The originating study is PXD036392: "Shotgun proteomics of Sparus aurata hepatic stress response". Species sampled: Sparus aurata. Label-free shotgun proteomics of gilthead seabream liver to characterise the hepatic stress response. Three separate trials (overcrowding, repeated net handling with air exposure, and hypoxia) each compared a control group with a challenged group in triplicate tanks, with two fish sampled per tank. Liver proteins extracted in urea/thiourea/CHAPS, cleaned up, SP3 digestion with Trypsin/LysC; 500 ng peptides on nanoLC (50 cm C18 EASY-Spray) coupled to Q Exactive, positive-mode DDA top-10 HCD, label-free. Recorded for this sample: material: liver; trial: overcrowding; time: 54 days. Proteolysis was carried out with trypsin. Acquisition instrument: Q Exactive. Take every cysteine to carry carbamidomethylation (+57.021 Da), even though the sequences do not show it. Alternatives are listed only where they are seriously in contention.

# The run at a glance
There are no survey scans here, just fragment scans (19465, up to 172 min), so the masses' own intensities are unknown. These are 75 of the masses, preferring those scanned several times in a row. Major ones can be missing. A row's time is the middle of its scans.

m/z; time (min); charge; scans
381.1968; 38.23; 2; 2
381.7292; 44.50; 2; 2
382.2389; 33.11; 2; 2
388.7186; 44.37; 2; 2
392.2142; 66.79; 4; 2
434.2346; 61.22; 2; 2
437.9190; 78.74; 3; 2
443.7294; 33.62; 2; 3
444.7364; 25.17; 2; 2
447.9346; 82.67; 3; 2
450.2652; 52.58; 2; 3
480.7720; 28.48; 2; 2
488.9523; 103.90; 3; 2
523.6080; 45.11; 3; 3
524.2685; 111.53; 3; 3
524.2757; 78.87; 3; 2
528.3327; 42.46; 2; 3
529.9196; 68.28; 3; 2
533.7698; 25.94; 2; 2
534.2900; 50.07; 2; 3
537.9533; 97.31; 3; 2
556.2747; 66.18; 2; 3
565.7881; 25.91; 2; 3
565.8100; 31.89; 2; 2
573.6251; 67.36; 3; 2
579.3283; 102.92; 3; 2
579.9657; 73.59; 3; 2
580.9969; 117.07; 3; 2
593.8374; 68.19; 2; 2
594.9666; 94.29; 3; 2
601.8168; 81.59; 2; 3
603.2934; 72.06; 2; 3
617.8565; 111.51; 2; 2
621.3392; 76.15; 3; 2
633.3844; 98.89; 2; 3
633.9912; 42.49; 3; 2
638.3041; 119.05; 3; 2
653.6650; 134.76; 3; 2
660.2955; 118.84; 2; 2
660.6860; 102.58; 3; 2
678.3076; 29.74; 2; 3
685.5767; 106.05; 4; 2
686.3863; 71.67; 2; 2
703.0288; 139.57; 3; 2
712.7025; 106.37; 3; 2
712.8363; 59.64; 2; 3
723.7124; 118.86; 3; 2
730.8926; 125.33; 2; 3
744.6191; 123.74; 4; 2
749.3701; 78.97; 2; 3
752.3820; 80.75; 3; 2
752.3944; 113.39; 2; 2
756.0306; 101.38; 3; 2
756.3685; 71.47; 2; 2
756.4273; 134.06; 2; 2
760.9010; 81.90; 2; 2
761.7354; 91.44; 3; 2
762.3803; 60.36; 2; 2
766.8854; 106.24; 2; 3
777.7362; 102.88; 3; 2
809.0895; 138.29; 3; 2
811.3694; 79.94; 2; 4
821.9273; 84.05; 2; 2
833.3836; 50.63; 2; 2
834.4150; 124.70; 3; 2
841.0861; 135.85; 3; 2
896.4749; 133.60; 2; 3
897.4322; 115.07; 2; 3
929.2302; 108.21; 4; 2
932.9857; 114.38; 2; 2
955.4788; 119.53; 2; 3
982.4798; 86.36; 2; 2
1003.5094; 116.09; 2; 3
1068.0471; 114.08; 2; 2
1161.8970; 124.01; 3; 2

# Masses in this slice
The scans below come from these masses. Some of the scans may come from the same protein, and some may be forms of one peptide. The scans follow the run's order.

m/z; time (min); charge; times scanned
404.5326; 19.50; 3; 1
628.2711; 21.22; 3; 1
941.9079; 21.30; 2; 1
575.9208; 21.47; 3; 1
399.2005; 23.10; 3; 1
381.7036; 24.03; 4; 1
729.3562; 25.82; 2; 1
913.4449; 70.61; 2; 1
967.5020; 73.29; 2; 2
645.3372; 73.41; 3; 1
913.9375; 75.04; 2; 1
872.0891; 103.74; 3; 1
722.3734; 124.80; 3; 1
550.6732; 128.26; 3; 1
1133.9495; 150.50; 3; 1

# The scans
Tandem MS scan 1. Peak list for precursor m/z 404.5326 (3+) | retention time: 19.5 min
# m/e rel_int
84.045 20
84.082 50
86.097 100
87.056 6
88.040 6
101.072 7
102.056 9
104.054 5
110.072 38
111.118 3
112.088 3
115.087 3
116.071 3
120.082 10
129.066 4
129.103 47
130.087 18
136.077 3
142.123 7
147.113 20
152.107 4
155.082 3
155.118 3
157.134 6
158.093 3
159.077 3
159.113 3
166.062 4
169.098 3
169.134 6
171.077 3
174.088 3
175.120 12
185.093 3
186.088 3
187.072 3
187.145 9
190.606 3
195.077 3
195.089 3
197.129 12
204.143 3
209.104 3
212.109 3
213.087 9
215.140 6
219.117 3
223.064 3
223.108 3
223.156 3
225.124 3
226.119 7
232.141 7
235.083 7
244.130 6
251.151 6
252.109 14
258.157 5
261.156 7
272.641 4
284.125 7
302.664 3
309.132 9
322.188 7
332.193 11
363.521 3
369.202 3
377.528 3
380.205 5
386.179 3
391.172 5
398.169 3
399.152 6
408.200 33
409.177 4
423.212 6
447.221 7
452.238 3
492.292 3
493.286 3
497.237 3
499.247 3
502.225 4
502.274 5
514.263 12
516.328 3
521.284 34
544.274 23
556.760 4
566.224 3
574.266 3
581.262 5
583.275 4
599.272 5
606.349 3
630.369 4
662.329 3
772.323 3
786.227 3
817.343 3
Candidate peptides:
* NHGVIM[Oxidation]PDANK | 99%
From: a variant or close relative of Methylmalonate-semialdehyde/malonate-semialdehyde dehydrogenase [acylating], mitochondrial (ALDH6A1, A0A671UE45)
What each peak is: 147.113 (y(1)) | 261.156 (y(2)) | 332.193 (y(3)) | 447.221 (y(4)) | 544.274 (y(5)) | 272.641 (y(5)(2+)) | 452.238 (y(8)(2+)) | 252.109 (b(2)) | 309.132 (b(3)) | 408.200 (b(4)) | 521.284 (b(5)) | 129.103 (y(1)-H2O) | 130.087 (y(1)-NH3) | 244.130 (y(2)-NH3) | 235.083 (b(2)-NH3) | 391.172 (b(4)-NH3) | 87.056 (a(1)) | 380.205 (a(4)) | 493.286 (a(5)) | 158.093 (int. AN-CO) | 159.077 (int. DA-CO) | 185.093 (int. PD-CO) | 186.088 (int. AN) | 187.072 (int. DA) | 195.089 (int. HG) | 213.087 (int. PD) | 284.125 (int. PDA) | 398.169 (int. PDAN) | 84.082 (K-NH3 immonium) | 86.097 (L/I immonium) | 88.040 (D immonium) | 104.054 (M immonium) | 110.072 (H immonium)

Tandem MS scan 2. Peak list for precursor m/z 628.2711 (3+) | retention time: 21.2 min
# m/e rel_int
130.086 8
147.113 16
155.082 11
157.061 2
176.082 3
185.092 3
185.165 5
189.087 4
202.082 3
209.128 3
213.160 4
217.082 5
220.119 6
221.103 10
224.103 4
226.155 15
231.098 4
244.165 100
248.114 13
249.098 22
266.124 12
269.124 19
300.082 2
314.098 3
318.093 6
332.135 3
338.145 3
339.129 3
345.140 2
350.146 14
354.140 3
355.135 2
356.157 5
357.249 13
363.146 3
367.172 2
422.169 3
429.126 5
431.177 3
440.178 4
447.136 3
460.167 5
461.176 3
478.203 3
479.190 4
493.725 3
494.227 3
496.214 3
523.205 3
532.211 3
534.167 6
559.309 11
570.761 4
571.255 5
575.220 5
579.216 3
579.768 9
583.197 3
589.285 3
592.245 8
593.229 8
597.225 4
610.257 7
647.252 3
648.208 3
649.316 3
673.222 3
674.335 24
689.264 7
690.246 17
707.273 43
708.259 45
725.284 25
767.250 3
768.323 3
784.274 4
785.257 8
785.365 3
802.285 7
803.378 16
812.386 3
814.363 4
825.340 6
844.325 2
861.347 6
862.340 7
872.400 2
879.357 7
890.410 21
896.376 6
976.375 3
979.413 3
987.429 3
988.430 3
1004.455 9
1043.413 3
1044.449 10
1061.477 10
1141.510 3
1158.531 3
Candidate peptides:
* QHTENDPGNSEDSDIPK | 99%
From: Thioredoxin-like 1 (TXNL1, A0A671V7N9)
What each peak is: 147.113 (y(1)) | 244.165 (y(2)) | 357.249 (y(3)) | 559.309 (y(5)) | 674.335 (y(6)) | 803.378 (y(7)) | 890.410 (y(8)) | 1004.455 (y(9)) | 1061.477 (y(10)) | 1158.531 (y(11)) | 579.768 (y(11)(2+)) | 266.124 (b(2)) | 367.172 (b(3)) | 496.214 (b(4)) | 610.257 (b(5)) | 725.284 (b(6)) | 363.146 (b(6)(2+)) | 879.357 (b(8)) | 440.178 (b(8)(2+)) | 130.086 (y(1)-NH3) | 226.155 (y(2)-H2O) | 785.365 (y(7)-H2O) | 872.400 (y(8)-H2O) | 987.429 (y(9)-NH3) | 493.725 (y(9)-H2O(2+)) | 1044.449 (y(10)-NH3) | 1141.510 (y(11)-NH3) | 570.761 (y(11)-H2O(2+)) | 571.255 (y(11)-NH3(2+)) | 248.114 (b(2)-H2O) | 249.098 (b(2)-NH3) | 350.146 (b(3)-NH3) | 478.203 (b(4)-H2O) | 479.190 (b(4)-NH3) | 592.245 (b(5)-H2O) | 593.229 (b(5)-NH3) | 707.273 (b(6)-H2O) | 708.259 (b(6)-NH3) | 354.140 (b(6)-H2O(2+)) | 861.347 (b(8)-H2O) | 862.340 (b(8)-NH3) | 431.177 (b(8)-H2O(2+)) | 976.375 (b(9)-NH3) | 532.211 (b(10)-NH3(2+)) | 155.082 (int. PG) | 189.087 (int. SE-CO) | 202.082 (int. NS) | 217.082 (int. SE) | 231.098 (int. TE) | 269.124 (int. PGN) | 300.082 (int. DSD-H2O) | 318.093 (int. DSD) | 345.140 (int. TEN) | 356.157 (int. PGNS) | 447.136 (int. EDSD) | 460.167 (int. TEND) | 494.227 (y(9)-H2O(2+) M+1)

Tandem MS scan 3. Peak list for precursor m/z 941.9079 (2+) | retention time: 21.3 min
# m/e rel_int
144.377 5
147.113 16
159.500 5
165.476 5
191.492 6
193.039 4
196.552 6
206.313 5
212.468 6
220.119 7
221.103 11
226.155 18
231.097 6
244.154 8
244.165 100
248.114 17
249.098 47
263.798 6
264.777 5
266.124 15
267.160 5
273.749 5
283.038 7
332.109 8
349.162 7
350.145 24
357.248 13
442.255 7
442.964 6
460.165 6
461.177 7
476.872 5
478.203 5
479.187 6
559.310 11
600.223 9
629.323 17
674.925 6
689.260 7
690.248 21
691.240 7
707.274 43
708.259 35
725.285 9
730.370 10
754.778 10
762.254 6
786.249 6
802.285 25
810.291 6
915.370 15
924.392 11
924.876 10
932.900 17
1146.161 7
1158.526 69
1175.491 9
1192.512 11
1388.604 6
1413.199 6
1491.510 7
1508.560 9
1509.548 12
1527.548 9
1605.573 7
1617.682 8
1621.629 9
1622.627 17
Same neutral mass as scan 2, in a different charge state and at about the same time. Recurring here: scan 2's b(2), b(6), y(1), y(2), y(3), y(5) and y(11).
Candidate peptides:
* QHTENDPGNSEDSDIPK | 90%
From: Thioredoxin-like 1 (TXNL1, A0A671V7N9)
What each peak is: 147.113 (y(1)) | 244.165 (y(2)) | 357.248 (y(3)) | 559.310 (y(5)) | 1158.526 (y(11)) | 1617.682 (y(15)) | 266.124 (b(2)) | 725.285 (b(6)) | 226.155 (y(2)-H2O) | 248.114 (b(2)-H2O) | 249.098 (b(2)-NH3) | 349.162 (b(3)-H2O) | 350.145 (b(3)-NH3) | 478.203 (b(4)-H2O) | 479.187 (b(4)-NH3) | 707.274 (b(6)-H2O) | 708.259 (b(6)-NH3) | 1508.560 (b(14)-H2O) | 754.778 (b(14)-H2O(2+)) | 1621.629 (b(15)-H2O) | 1622.627 (b(15)-NH3) | 932.900 (parent-H2O(2+)) | 231.097 (int. TE) | 332.109 (int. SED) | 460.165 (int. TEND) | 600.223 (int. PGNSED)

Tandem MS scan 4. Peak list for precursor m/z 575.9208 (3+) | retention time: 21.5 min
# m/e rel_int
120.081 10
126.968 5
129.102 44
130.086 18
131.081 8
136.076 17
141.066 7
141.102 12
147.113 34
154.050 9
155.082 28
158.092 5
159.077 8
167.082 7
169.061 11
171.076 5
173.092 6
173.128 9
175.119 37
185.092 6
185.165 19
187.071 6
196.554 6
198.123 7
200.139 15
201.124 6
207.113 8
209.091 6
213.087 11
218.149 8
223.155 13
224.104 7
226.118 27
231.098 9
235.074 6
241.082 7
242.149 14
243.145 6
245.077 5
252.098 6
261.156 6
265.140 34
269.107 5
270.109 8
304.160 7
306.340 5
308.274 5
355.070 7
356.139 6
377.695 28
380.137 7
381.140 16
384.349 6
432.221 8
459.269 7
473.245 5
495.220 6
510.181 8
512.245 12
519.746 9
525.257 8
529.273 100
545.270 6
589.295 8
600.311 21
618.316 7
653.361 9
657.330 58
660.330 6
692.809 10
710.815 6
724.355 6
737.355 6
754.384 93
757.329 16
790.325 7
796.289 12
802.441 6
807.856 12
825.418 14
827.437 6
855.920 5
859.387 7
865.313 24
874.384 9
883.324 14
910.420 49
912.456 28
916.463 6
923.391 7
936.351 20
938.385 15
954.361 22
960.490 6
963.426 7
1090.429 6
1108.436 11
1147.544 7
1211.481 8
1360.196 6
Candidate peptides:
* EGTEEMHSAPGAPQER | 99%
From: Golgin B1 (golgb1, A0A671VXN4)
What each peak is: 175.119 (y(1)) | 304.160 (y(2)) | 432.221 (y(3)) | 529.273 (y(4)) | 265.140 (y(4)(2+)) | 600.311 (y(5)) | 657.330 (y(6)) | 754.384 (y(7)) | 377.695 (y(7)(2+)) | 825.418 (y(8)) | 912.456 (y(9)) | 525.257 (y(10)(2+)) | 187.071 (b(2)) | 158.092 (y(1)-NH3) | 512.245 (y(4)-NH3) | 737.355 (y(7)-NH3) | 710.815 (y(13)-H2O(2+)) | 169.061 (b(2)-H2O) | 270.109 (b(3)-H2O) | 796.289 (b(7)-H2O) | 883.324 (b(8)-H2O) | 954.361 (b(9)-H2O) | 1108.436 (b(11)-H2O) | 159.077 (a(2)) | 155.082 (int. PG) | 198.123 (int. PQ-CO) | 213.087 (int. TE-H2O) | 226.118 (int. PQ) | 231.098 (int. TE) | 269.107 (int. MH) | 356.139 (int. MHS)

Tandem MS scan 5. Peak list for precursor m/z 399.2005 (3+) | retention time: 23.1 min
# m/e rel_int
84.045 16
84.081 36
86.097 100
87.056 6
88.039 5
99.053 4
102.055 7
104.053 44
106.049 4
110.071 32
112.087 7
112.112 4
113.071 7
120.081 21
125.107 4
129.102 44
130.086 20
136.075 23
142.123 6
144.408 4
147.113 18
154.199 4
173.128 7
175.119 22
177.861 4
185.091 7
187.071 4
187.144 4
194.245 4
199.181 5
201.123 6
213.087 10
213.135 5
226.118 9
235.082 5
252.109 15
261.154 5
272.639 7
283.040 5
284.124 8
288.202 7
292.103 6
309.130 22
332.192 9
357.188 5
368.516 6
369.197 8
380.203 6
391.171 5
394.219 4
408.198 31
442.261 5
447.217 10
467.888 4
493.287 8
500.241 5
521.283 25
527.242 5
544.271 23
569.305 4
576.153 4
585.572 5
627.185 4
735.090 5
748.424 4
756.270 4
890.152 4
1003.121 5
Compared with scan 1, the neutral mass is about 16.00 Da lighter. Recurring here: that scan's b(4), b(5), y(1), y(2), y(3), y(4), y(5) and y(5)(2+).
Candidate peptides:
* NHGVIMPDANK | 99%
From: a variant or close relative of Methylmalonate-semialdehyde/malonate-semialdehyde dehydrogenase [acylating], mitochondrial (ALDH6A1, A0A671UE45)
What each peak is: 147.113 (y(1)) | 261.154 (y(2)) | 332.192 (y(3)) | 447.217 (y(4)) | 544.271 (y(5)) | 272.639 (y(5)(2+)) | 252.109 (b(2)) | 309.130 (b(3)) | 408.198 (b(4)) | 521.283 (b(5)) | 129.102 (y(1)-H2O) | 130.086 (y(1)-NH3) | 527.242 (y(5)-NH3) | 235.082 (b(2)-NH3) | 292.103 (b(3)-NH3) | 391.171 (b(4)-NH3) | 87.056 (a(1)) | 380.203 (a(4)) | 493.287 (a(5)) | 185.091 (int. PD-CO) | 187.071 (int. DA) | 213.087 (int. PD) | 284.124 (int. PDA) | 84.081 (K-NH3 immonium) | 86.097 (L/I immonium) | 88.039 (D immonium) | 104.053 (M immonium) | 110.071 (H immonium)

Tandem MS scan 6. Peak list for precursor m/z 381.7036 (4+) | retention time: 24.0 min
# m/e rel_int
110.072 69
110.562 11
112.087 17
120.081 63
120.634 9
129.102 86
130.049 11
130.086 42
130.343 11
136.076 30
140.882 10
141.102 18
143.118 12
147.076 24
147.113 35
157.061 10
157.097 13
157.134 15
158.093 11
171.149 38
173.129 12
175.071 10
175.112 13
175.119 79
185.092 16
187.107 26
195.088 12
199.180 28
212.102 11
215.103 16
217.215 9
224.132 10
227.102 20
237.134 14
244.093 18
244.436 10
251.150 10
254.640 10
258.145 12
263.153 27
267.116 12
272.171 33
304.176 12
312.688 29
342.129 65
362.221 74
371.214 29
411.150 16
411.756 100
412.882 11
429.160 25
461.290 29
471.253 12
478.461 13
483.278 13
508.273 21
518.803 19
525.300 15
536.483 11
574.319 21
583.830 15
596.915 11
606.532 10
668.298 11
Candidate peptides:
* SSSPEDVVVVHGRR | 99%
From: Acetyl-CoA acyltransferase 1 (ACAA1, A0A671VMM4)
What each peak is: 175.119 (y(1)) | 130.086 (y(3)(3+)) | 525.300 (y(4)) | 263.153 (y(4)(2+)) | 312.688 (y(5)(2+)) | 362.221 (y(6)(2+)) | 411.756 (y(7)(2+)) | 461.290 (y(8)(2+)) | 518.803 (y(9)(2+)) | 175.071 (b(2)) | 158.093 (y(1)-NH3) | 371.214 (y(3)-NH3) | 508.273 (y(4)-NH3) | 254.640 (y(4)-NH3(2+)) | 304.176 (y(5)-NH3(2+)) | 574.319 (y(10)-H2O(2+)) | 157.061 (b(2)-H2O) | 244.093 (b(3)-H2O) | 147.076 (a(2)) | 157.097 (int. SP-CO) | 185.092 (int. SP) | 187.107 (int. DV-CO) | 195.088 (int. HG) | 215.103 (int. DV) | 227.102 (int. PE) | 237.134 (int. VH) | 342.129 (int. PED) | 429.160 (int. SPED) | 110.072 (H immonium) | 112.087 (R-NH3 immonium)

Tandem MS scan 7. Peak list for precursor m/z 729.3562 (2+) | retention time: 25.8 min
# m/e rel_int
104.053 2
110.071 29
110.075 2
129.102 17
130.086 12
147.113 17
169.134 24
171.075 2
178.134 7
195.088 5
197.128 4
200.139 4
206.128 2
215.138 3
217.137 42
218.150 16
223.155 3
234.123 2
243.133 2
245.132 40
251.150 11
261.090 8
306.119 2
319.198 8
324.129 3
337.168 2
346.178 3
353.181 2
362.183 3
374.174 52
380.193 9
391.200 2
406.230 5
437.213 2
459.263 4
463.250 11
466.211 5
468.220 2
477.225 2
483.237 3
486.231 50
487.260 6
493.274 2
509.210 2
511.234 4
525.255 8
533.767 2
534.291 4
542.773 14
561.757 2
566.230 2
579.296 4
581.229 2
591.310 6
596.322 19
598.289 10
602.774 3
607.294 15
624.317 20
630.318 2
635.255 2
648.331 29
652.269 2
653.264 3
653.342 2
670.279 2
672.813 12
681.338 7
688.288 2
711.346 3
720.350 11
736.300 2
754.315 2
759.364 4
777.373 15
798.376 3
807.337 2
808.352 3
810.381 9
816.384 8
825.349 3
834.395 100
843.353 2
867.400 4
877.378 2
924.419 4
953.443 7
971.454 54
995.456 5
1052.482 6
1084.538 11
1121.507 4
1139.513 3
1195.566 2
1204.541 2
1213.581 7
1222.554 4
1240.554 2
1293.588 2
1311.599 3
Candidate peptides:
* LMELHGEGGAGSTAK | 99%
From: Small ribosomal subunit protein eS1 (RPS3A, A0A671TUS6)
What each peak is: 147.113 (y(1)) | 218.150 (y(2)) | 319.198 (y(3)) | 406.230 (y(4)) | 463.250 (y(5)) | 534.291 (y(6)) | 591.310 (y(7)) | 648.331 (y(8)) | 777.373 (y(9)) | 834.395 (y(10)) | 971.454 (y(11)) | 486.231 (y(11)(2+)) | 1084.538 (y(12)) | 542.773 (y(12)(2+)) | 1213.581 (y(13)) | 607.294 (y(13)(2+)) | 672.813 (y(14)(2+)) | 245.132 (b(2)) | 374.174 (b(3)) | 487.260 (b(4)) | 624.317 (b(5)) | 681.338 (b(6)) | 810.381 (b(7)) | 867.400 (b(8)) | 924.419 (b(9)) | 995.456 (b(10)) | 1052.482 (b(11)) | 1139.513 (b(12)) | 1240.554 (b(13)) | 1311.599 (b(14)) | 129.102 (y(1)-H2O) | 130.086 (y(1)-NH3) | 200.139 (y(2)-H2O) | 630.318 (y(8)-H2O) | 759.364 (y(9)-H2O) | 816.384 (y(10)-H2O) | 953.443 (y(11)-H2O) | 477.225 (y(11)-H2O(2+)) | 533.767 (y(12)-H2O(2+)) | 1195.566 (y(13)-H2O) | 598.289 (y(13)-H2O(2+)) | 1121.507 (b(12)-H2O) | 1222.554 (b(13)-H2O) | 1293.588 (b(14)-H2O) | 217.137 (a(2)) | 346.178 (a(3)) | 459.263 (a(4)) | 596.322 (a(5)) | 653.342 (a(6)) | 720.350 (parent-H2O(2+)) | 195.088 (int. HG) | 215.138 (int. EL-CO) | 223.155 (int. LH-CO) | 243.133 (int. EL) | 251.150 (int. LH) | 261.090 (int. ME) | 306.119 (int. HGE-H2O) | 324.129 (int. HGE) | 362.183 (int. ELH-H2O) | 380.193 (int. ELH) | 437.213 (int. ELHG) | 511.234 (int. MELH) | 104.053 (M immonium) | 110.071 (H immonium)

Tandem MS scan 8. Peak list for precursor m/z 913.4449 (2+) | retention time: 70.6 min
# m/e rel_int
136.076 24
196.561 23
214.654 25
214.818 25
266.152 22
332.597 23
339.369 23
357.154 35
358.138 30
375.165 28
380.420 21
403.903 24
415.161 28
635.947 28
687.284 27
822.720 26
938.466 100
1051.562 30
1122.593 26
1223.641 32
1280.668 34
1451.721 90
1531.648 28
Candidate peptides:
* NPYGNGTAIFTTNGATAR | 90%
From: Methylmalonate-semialdehyde/malonate-semialdehyde dehydrogenase [acylating], mitochondrial (ALDH6A1, A0A671UE45)
What each peak is: 938.466 (y(9)) | 1051.562 (y(10)) | 1122.593 (y(11)) | 1223.641 (y(12)) | 1280.668 (y(13)) | 1451.721 (y(15)) | 375.165 (b(3)) | 357.154 (b(3)-H2O) | 358.138 (b(3)-NH3) | 415.161 (b(4)-NH3) | 687.284 (b(7)-NH3) | 136.076 (Y immonium)

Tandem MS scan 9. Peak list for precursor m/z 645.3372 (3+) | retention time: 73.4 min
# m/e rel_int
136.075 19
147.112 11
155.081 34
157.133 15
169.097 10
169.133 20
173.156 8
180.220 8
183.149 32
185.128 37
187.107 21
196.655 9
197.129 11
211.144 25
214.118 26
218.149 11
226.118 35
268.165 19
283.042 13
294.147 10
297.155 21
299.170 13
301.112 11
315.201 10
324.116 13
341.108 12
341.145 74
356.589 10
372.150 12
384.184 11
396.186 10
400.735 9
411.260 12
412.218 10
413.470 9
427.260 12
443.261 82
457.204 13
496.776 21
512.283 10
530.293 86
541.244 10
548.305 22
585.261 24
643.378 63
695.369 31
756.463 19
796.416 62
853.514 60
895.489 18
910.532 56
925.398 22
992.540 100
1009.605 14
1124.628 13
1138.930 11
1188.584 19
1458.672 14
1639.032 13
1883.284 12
Candidate peptides:
* VNAGDQPGADVGPLISPQAK | 99%
From: Methylmalonate-semialdehyde/malonate-semialdehyde dehydrogenase [acylating], mitochondrial (ALDH6A1, A0A671UE45)
What each peak is: 147.112 (y(1)) | 218.149 (y(2)) | 443.261 (y(4)) | 530.293 (y(5)) | 643.378 (y(6)) | 756.463 (y(7)) | 853.514 (y(8)) | 427.260 (y(8)(2+)) | 910.532 (y(9)) | 1009.605 (y(10)) | 1124.628 (y(11)) | 214.118 (b(2)) | 457.204 (b(5)) | 585.261 (b(6)) | 925.398 (b(10)) | 512.283 (y(5)-H2O) | 226.118 (int. PGA) | 268.165 (int. GPL) | 297.155 (int. PQA) | 301.112 (int. GDQ) | 341.145 (int. DQP) | 372.150 (int. AGDQ) | 384.184 (int. SPQA) | 411.260 (int. PLIS)
Looks chimeric with: LANPVTFSNSIK, 2+, precursor 645.86. Ions: 185.128 (b(2)) | 299.170 (b(3)) | 548.305 (y(5)) | 695.369 (y(6)) | 796.416 (y(7)) | 895.489 (y(8)) | 992.540 (y(9))

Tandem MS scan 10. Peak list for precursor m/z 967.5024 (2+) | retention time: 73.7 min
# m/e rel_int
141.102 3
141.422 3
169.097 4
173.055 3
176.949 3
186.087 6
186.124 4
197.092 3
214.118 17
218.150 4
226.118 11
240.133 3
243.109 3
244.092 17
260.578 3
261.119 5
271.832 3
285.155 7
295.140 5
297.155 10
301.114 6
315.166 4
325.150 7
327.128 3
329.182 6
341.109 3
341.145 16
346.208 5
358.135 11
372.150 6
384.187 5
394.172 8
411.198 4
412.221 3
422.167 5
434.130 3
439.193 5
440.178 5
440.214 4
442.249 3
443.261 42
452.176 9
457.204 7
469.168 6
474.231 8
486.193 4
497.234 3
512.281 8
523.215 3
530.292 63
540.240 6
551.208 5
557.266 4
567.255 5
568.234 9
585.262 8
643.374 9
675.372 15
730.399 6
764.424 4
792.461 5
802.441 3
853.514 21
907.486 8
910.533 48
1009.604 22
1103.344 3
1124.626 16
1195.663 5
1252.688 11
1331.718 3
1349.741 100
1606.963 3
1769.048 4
The same neutral mass as scan 9, at another charge and at about the same time. Shared peaks include scan 9's y(2), y(4), y(5), y(6), y(8), y(9), y(10) and y(11).
Candidate peptides:
* VNAGDQPGADVGPLISPQAK | 99%
From: Methylmalonate-semialdehyde/malonate-semialdehyde dehydrogenase [acylating], mitochondrial (ALDH6A1, A0A671UE45)
What each peak is: 218.150 (y(2)) | 346.208 (y(3)) | 443.261 (y(4)) | 530.292 (y(5)) | 643.374 (y(6)) | 853.514 (y(8)) | 910.533 (y(9)) | 1009.604 (y(10)) | 1124.626 (y(11)) | 1195.663 (y(12)) | 1252.688 (y(13)) | 1349.741 (y(14)) | 675.372 (y(14)(2+)) | 214.118 (b(2)) | 285.155 (b(3)) | 457.204 (b(5)) | 585.262 (b(6)) | 329.182 (y(3)-NH3) | 512.281 (y(5)-H2O) | 1331.718 (y(14)-H2O) | 730.399 (y(15)-H2O(2+)) | 197.092 (b(2)-NH3) | 325.150 (b(4)-NH3) | 439.193 (b(5)-H2O) | 440.178 (b(5)-NH3) | 567.255 (b(6)-H2O) | 568.234 (b(6)-NH3) | 186.124 (a(2)) | 557.266 (a(6)) | 173.055 (int. GD) | 186.087 (int. NA) | 226.118 (int. QP) | 243.109 (int. NAG) | 244.092 (int. DQ) | 297.155 (int. PQA) | 301.114 (int. GDQ) | 341.145 (int. DQP) | 358.135 (int. NAGD) | 372.150 (int. AGDQ) | 384.187 (int. SPQA) | 440.214 (int. PGADV) | 497.234 (int. PGADVG)

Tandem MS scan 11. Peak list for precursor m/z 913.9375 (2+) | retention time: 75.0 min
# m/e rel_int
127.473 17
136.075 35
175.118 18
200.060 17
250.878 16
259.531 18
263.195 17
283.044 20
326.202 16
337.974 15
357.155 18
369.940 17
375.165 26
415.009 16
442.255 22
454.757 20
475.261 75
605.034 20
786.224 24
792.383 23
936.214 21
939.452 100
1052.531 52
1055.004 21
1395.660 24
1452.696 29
Compared with scan 8, this peptide measures about 0.99 Da heavier. Shared peaks include that scan's b(3). Moved by the same mass: that scan's y(9) to 939.452, y(10) to 1052.531, y(15) to 1452.696.
Candidate peptides:
* NPYGNGTAIFTTN[Deamidated]GATAR | 90%
From: Methylmalonate-semialdehyde/malonate-semialdehyde dehydrogenase [acylating], mitochondrial (ALDH6A1, A0A671UE45)
What each peak is: 175.118 (y(1)) | 475.261 (y(5)) | 792.383 (y(8)) | 939.452 (y(9)) | 1052.531 (y(10)) | 1452.696 (y(15)) | 375.165 (b(3)) | 357.155 (b(3)-H2O) | 136.075 (Y immonium)

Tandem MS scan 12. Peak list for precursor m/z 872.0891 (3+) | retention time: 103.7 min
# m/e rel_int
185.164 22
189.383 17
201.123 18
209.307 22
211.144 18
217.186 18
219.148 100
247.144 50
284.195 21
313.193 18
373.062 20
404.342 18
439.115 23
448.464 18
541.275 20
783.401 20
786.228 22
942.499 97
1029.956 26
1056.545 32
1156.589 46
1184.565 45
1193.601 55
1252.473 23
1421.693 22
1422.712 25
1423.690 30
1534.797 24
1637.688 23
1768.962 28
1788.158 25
Candidate peptides:
* FVESNTSEWLDIHNPATNEVVGR | 90%
From: a variant or close relative of Methylmalonate-semialdehyde/malonate-semialdehyde dehydrogenase [acylating], mitochondrial (ALDH6A1, A0A671UE45)
What each peak is: 942.499 (y(9)) | 1056.545 (y(10)) | 1193.601 (y(11)) | 1534.797 (y(14)) | 1184.565 (y(21)(2+)) | 247.144 (b(2)) | 219.148 (a(2))

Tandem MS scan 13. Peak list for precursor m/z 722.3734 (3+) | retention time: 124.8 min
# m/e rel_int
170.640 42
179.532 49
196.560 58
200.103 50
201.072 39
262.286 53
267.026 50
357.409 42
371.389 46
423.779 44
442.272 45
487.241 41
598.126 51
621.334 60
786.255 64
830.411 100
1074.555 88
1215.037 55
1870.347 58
Candidate peptides:
* GRVFEVSLADLQNDEVAFR | 60%
From: Small ribosomal subunit protein eS1 (RPS3A, A0A671TUS6), if the peptide is right
What each peak is: 621.334 (y(5)) | 1074.555 (b(10))

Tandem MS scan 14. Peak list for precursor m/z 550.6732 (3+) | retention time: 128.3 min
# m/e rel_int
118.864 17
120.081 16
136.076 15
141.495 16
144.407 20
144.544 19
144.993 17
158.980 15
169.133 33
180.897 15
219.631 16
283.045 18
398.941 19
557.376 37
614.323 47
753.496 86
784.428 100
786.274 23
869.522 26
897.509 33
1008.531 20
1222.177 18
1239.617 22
Candidate peptides:
* RSAVEALGLPVLGVLR | 90%
From: Acetyl-CoA acyltransferase 1 (ACAA1, A0A671VMM4)
What each peak is: 557.376 (y(5)) | 753.496 (y(7)) | 614.323 (b(6)) | 784.428 (b(8)) | 897.509 (b(9)) | 869.522 (a(9))

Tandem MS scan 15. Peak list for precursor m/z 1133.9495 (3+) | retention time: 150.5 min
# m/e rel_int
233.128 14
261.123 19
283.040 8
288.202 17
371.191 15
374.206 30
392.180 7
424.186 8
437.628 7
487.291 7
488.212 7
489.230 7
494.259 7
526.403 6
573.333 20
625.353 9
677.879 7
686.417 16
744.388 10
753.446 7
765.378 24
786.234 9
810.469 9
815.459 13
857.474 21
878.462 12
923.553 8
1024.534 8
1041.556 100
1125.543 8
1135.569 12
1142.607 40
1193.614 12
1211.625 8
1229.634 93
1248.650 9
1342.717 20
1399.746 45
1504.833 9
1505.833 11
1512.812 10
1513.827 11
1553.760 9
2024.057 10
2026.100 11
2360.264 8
Candidate peptides:
* DIYPYLIQELKPTLAELGISTPEELGIDRL | 99%
From: Cytochrome c oxidase subunit 5A, mitochondrial (LOC115579772, A0A671XY11)
What each peak is: 288.202 (y(2)) | 573.333 (y(5)) | 686.417 (y(6)) | 815.459 (y(7)) | 1041.556 (y(9)) | 1142.607 (y(10)) | 1229.634 (y(11)) | 1342.717 (y(12)) | 1399.746 (y(13)) | 1512.812 (y(14)) | 2024.057 (y(19)) | 1504.833 (y(27)(2+)) | 392.180 (b(3)) | 489.230 (b(4)) | 765.378 (b(6)) | 878.462 (b(7)) | 1135.569 (b(9)) | 1248.650 (b(10)) | 1024.534 (y(9)-NH3) | 1211.625 (y(11)-H2O) | 233.128 (int. YP-CO) | 261.123 (int. YP) | 371.191 (int. IQE) | 374.206 (int. IYP) | 424.186 (int. YPY) | 487.291 (int. PYLI) | 625.353 (int. PTLAEL) | 744.388 (int. PYLIQE) | 1513.827 (y(14) M+1)

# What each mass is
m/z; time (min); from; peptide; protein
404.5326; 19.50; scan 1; NHGVIM[Oxidation]PDANK; a variant or close relative of ALDH6A1
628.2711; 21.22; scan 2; QHTENDPGNSEDSDIPK; TXNL1
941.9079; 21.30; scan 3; QHTENDPGNSEDSDIPK; TXNL1
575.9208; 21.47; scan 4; EGTEEMHSAPGAPQER; golgb1
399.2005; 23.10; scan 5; NHGVIMPDANK; a variant or close relative of ALDH6A1
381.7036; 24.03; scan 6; SSSPEDVVVVHGRR; ACAA1
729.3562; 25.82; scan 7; LMELHGEGGAGSTAK; RPS3A
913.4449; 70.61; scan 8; NPYGNGTAIFTTNGATAR; ALDH6A1
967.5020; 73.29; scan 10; VNAGDQPGADVGPLISPQAK; ALDH6A1
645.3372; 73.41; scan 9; VNAGDQPGADVGPLISPQAK; ALDH6A1
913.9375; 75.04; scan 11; NPYGNGTAIFTTN[Deamidated]GATAR; ALDH6A1
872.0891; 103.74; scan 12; FVESNTSEWLDIHNPATNEVVGR; a variant or close relative of ALDH6A1
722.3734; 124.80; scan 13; GRVFEVSLADLQNDEVAFR (uncertain); RPS3A, if the peptide is right
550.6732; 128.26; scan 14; RSAVEALGLPVLGVLR; ACAA1
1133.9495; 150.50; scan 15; DIYPYLIQELKPTLAELGISTPEELGIDRL; Cytochrome c oxidase subunit 5A, mitochondrial (A0A671XY11)

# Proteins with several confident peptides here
- Scans 1, 5, 8, 9, 10, 11 and 12: 4 peptides of Methylmalonate-semialdehyde/malonate-semialdehyde dehydrogenase [acylating], mitochondrial (ALDH6A1, A0A671UE45) or of its close relatives.
- Scans 6 and 14: 2 peptides of Acetyl-CoA acyltransferase 1 (ACAA1, A0A671VMM4). These scans cover residues 30-43 and 288-303 of its 422 residues.